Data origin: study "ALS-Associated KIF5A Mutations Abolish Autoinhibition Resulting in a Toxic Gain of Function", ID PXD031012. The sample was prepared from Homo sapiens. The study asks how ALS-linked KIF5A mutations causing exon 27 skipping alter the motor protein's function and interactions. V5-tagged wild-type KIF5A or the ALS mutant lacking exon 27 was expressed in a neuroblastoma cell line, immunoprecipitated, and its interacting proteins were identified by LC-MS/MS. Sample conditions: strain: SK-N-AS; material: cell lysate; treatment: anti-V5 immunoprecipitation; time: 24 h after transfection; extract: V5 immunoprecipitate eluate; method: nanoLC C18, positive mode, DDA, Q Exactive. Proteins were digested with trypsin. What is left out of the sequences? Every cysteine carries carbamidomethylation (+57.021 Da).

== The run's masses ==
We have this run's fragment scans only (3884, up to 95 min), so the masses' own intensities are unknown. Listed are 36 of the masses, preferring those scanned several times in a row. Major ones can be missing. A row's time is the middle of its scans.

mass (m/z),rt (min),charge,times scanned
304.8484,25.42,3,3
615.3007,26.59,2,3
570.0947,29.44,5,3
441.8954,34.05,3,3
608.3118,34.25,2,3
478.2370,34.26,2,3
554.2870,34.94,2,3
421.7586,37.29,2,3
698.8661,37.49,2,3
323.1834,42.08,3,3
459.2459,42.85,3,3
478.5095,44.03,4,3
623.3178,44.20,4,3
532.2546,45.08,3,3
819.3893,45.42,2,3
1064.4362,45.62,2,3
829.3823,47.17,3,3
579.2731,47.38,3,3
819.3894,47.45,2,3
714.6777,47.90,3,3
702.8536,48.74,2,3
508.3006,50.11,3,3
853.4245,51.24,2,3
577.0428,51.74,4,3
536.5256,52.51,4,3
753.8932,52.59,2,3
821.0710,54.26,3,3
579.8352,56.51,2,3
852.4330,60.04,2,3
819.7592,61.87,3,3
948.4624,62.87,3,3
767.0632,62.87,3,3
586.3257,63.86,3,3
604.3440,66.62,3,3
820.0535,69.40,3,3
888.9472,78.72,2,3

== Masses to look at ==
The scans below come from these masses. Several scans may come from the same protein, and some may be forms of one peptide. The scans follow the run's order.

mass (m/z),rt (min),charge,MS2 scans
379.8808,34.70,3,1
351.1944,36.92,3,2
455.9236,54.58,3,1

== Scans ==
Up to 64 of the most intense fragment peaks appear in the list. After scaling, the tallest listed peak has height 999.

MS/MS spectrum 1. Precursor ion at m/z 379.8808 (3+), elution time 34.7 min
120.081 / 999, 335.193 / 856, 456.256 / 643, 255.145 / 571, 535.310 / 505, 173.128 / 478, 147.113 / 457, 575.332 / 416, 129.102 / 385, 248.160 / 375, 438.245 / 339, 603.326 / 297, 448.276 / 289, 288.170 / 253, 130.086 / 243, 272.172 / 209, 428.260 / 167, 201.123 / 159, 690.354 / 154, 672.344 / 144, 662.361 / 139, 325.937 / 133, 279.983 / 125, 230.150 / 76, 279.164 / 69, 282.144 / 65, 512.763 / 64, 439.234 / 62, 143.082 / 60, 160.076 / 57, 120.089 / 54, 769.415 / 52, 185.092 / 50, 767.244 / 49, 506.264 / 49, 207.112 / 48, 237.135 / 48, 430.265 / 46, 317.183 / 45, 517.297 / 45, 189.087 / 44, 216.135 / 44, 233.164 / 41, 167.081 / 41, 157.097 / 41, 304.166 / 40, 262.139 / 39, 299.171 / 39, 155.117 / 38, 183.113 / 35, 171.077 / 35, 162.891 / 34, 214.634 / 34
Possible sequences:
- RVSPYSSLTK (75%)
Protein: Monocarboxylate transporter 12 (SLC16A12, Q6ZSM3), if the peptide is right
Ions assigned: 120.08 (b2-NH3^2) | 129.10 (y1-H2O) | 130.09 (y1-NH3) | 147.11 (y1) | 230.15 (y2-H2O) | 248.16 (y2) | 430.27 (y4-H2O) | 448.28 (y4) | 517.30 (y5-H2O) | 535.31 (y5) | 575.33 (a5) | 603.33 (b5) | 662.36 (a6) | 672.34 (b6-H2O) | 690.35 (b6)

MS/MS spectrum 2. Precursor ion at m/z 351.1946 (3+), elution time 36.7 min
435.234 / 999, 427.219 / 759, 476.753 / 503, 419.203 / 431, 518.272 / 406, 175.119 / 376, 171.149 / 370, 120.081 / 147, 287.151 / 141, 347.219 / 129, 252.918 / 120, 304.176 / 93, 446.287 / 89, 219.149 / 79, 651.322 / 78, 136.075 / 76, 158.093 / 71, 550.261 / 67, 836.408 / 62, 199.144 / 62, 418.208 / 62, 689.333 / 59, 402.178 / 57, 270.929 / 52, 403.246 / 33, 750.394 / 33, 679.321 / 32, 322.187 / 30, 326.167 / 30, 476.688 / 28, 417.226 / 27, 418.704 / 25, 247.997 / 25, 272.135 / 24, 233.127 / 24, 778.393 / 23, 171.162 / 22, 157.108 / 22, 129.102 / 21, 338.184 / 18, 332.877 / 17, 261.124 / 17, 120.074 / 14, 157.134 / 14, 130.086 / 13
Possible sequences:
- VVFRDPYR (99%)
Protein: Large ribosomal subunit protein uL2 (RPL8, P62917)
Ions assigned: 120.08 (F immonium) | 136.08 (Y immonium) | 157.11 (y1-H2O) | 158.09 (y1-NH3) | 171.15 (a2) | 175.12 (y1) | 199.14 (b2) | 233.13 (internal-PY-CO) | 261.12 (internal-PY) | 272.14 (internal-RD) | 304.18 (internal-FR) | 338.18 (y2) | 403.25 (internal-VFR) | 417.23 (y3-H2O) | 418.21 (y3-NH3) | 418.70 (y6-NH3^2) | 419.20 (internal-FRD) | 427.22 (y6^2) | 435.23 (y3) | 476.75 (y7^2) | 518.27 (internal-VFRD) | 550.26 (y4) | 689.33 (y5-NH3) | 836.41 (y6-NH3)

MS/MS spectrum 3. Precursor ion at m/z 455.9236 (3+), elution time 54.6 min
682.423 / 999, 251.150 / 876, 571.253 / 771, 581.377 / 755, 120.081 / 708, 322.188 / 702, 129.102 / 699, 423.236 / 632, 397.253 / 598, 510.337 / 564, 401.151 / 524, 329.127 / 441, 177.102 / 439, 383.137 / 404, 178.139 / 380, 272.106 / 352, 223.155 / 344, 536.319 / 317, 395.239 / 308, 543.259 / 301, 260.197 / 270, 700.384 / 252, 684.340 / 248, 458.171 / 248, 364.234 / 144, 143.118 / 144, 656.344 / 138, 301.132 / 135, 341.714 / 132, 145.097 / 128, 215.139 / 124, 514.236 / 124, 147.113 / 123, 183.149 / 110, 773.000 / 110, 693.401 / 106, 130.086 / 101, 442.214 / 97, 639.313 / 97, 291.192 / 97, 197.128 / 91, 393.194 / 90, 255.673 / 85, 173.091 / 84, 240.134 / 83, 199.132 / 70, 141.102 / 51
Possible sequences:
- (+42.01)-VRSGKNGDLHLK (80%)
- VRSGK(+42.01)NGDLHLK (10%)
Protein: Gypsy retrotransposon integrase-like protein 1 (GIN1, Q9NXP7)
Ions assigned (first sequence): 129.10 (y1-H2O) | 130.09 (y1-NH3) | 147.11 (y1) | 199.13 (y3^2) | 255.67 (y4^2) | 260.20 (y2) | 397.25 (y3) | 510.34 (y4)

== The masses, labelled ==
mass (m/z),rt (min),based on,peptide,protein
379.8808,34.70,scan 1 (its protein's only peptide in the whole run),RVSPYSSLTK (uncertain),"SLC16A12, if the peptide is right (rests on one peptide)"
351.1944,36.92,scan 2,VVFRDPYR,RPL8
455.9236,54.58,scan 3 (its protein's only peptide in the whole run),(+42.01)-VRSGKNGDLHLK (site uncertain),GIN1 (rests on one peptide)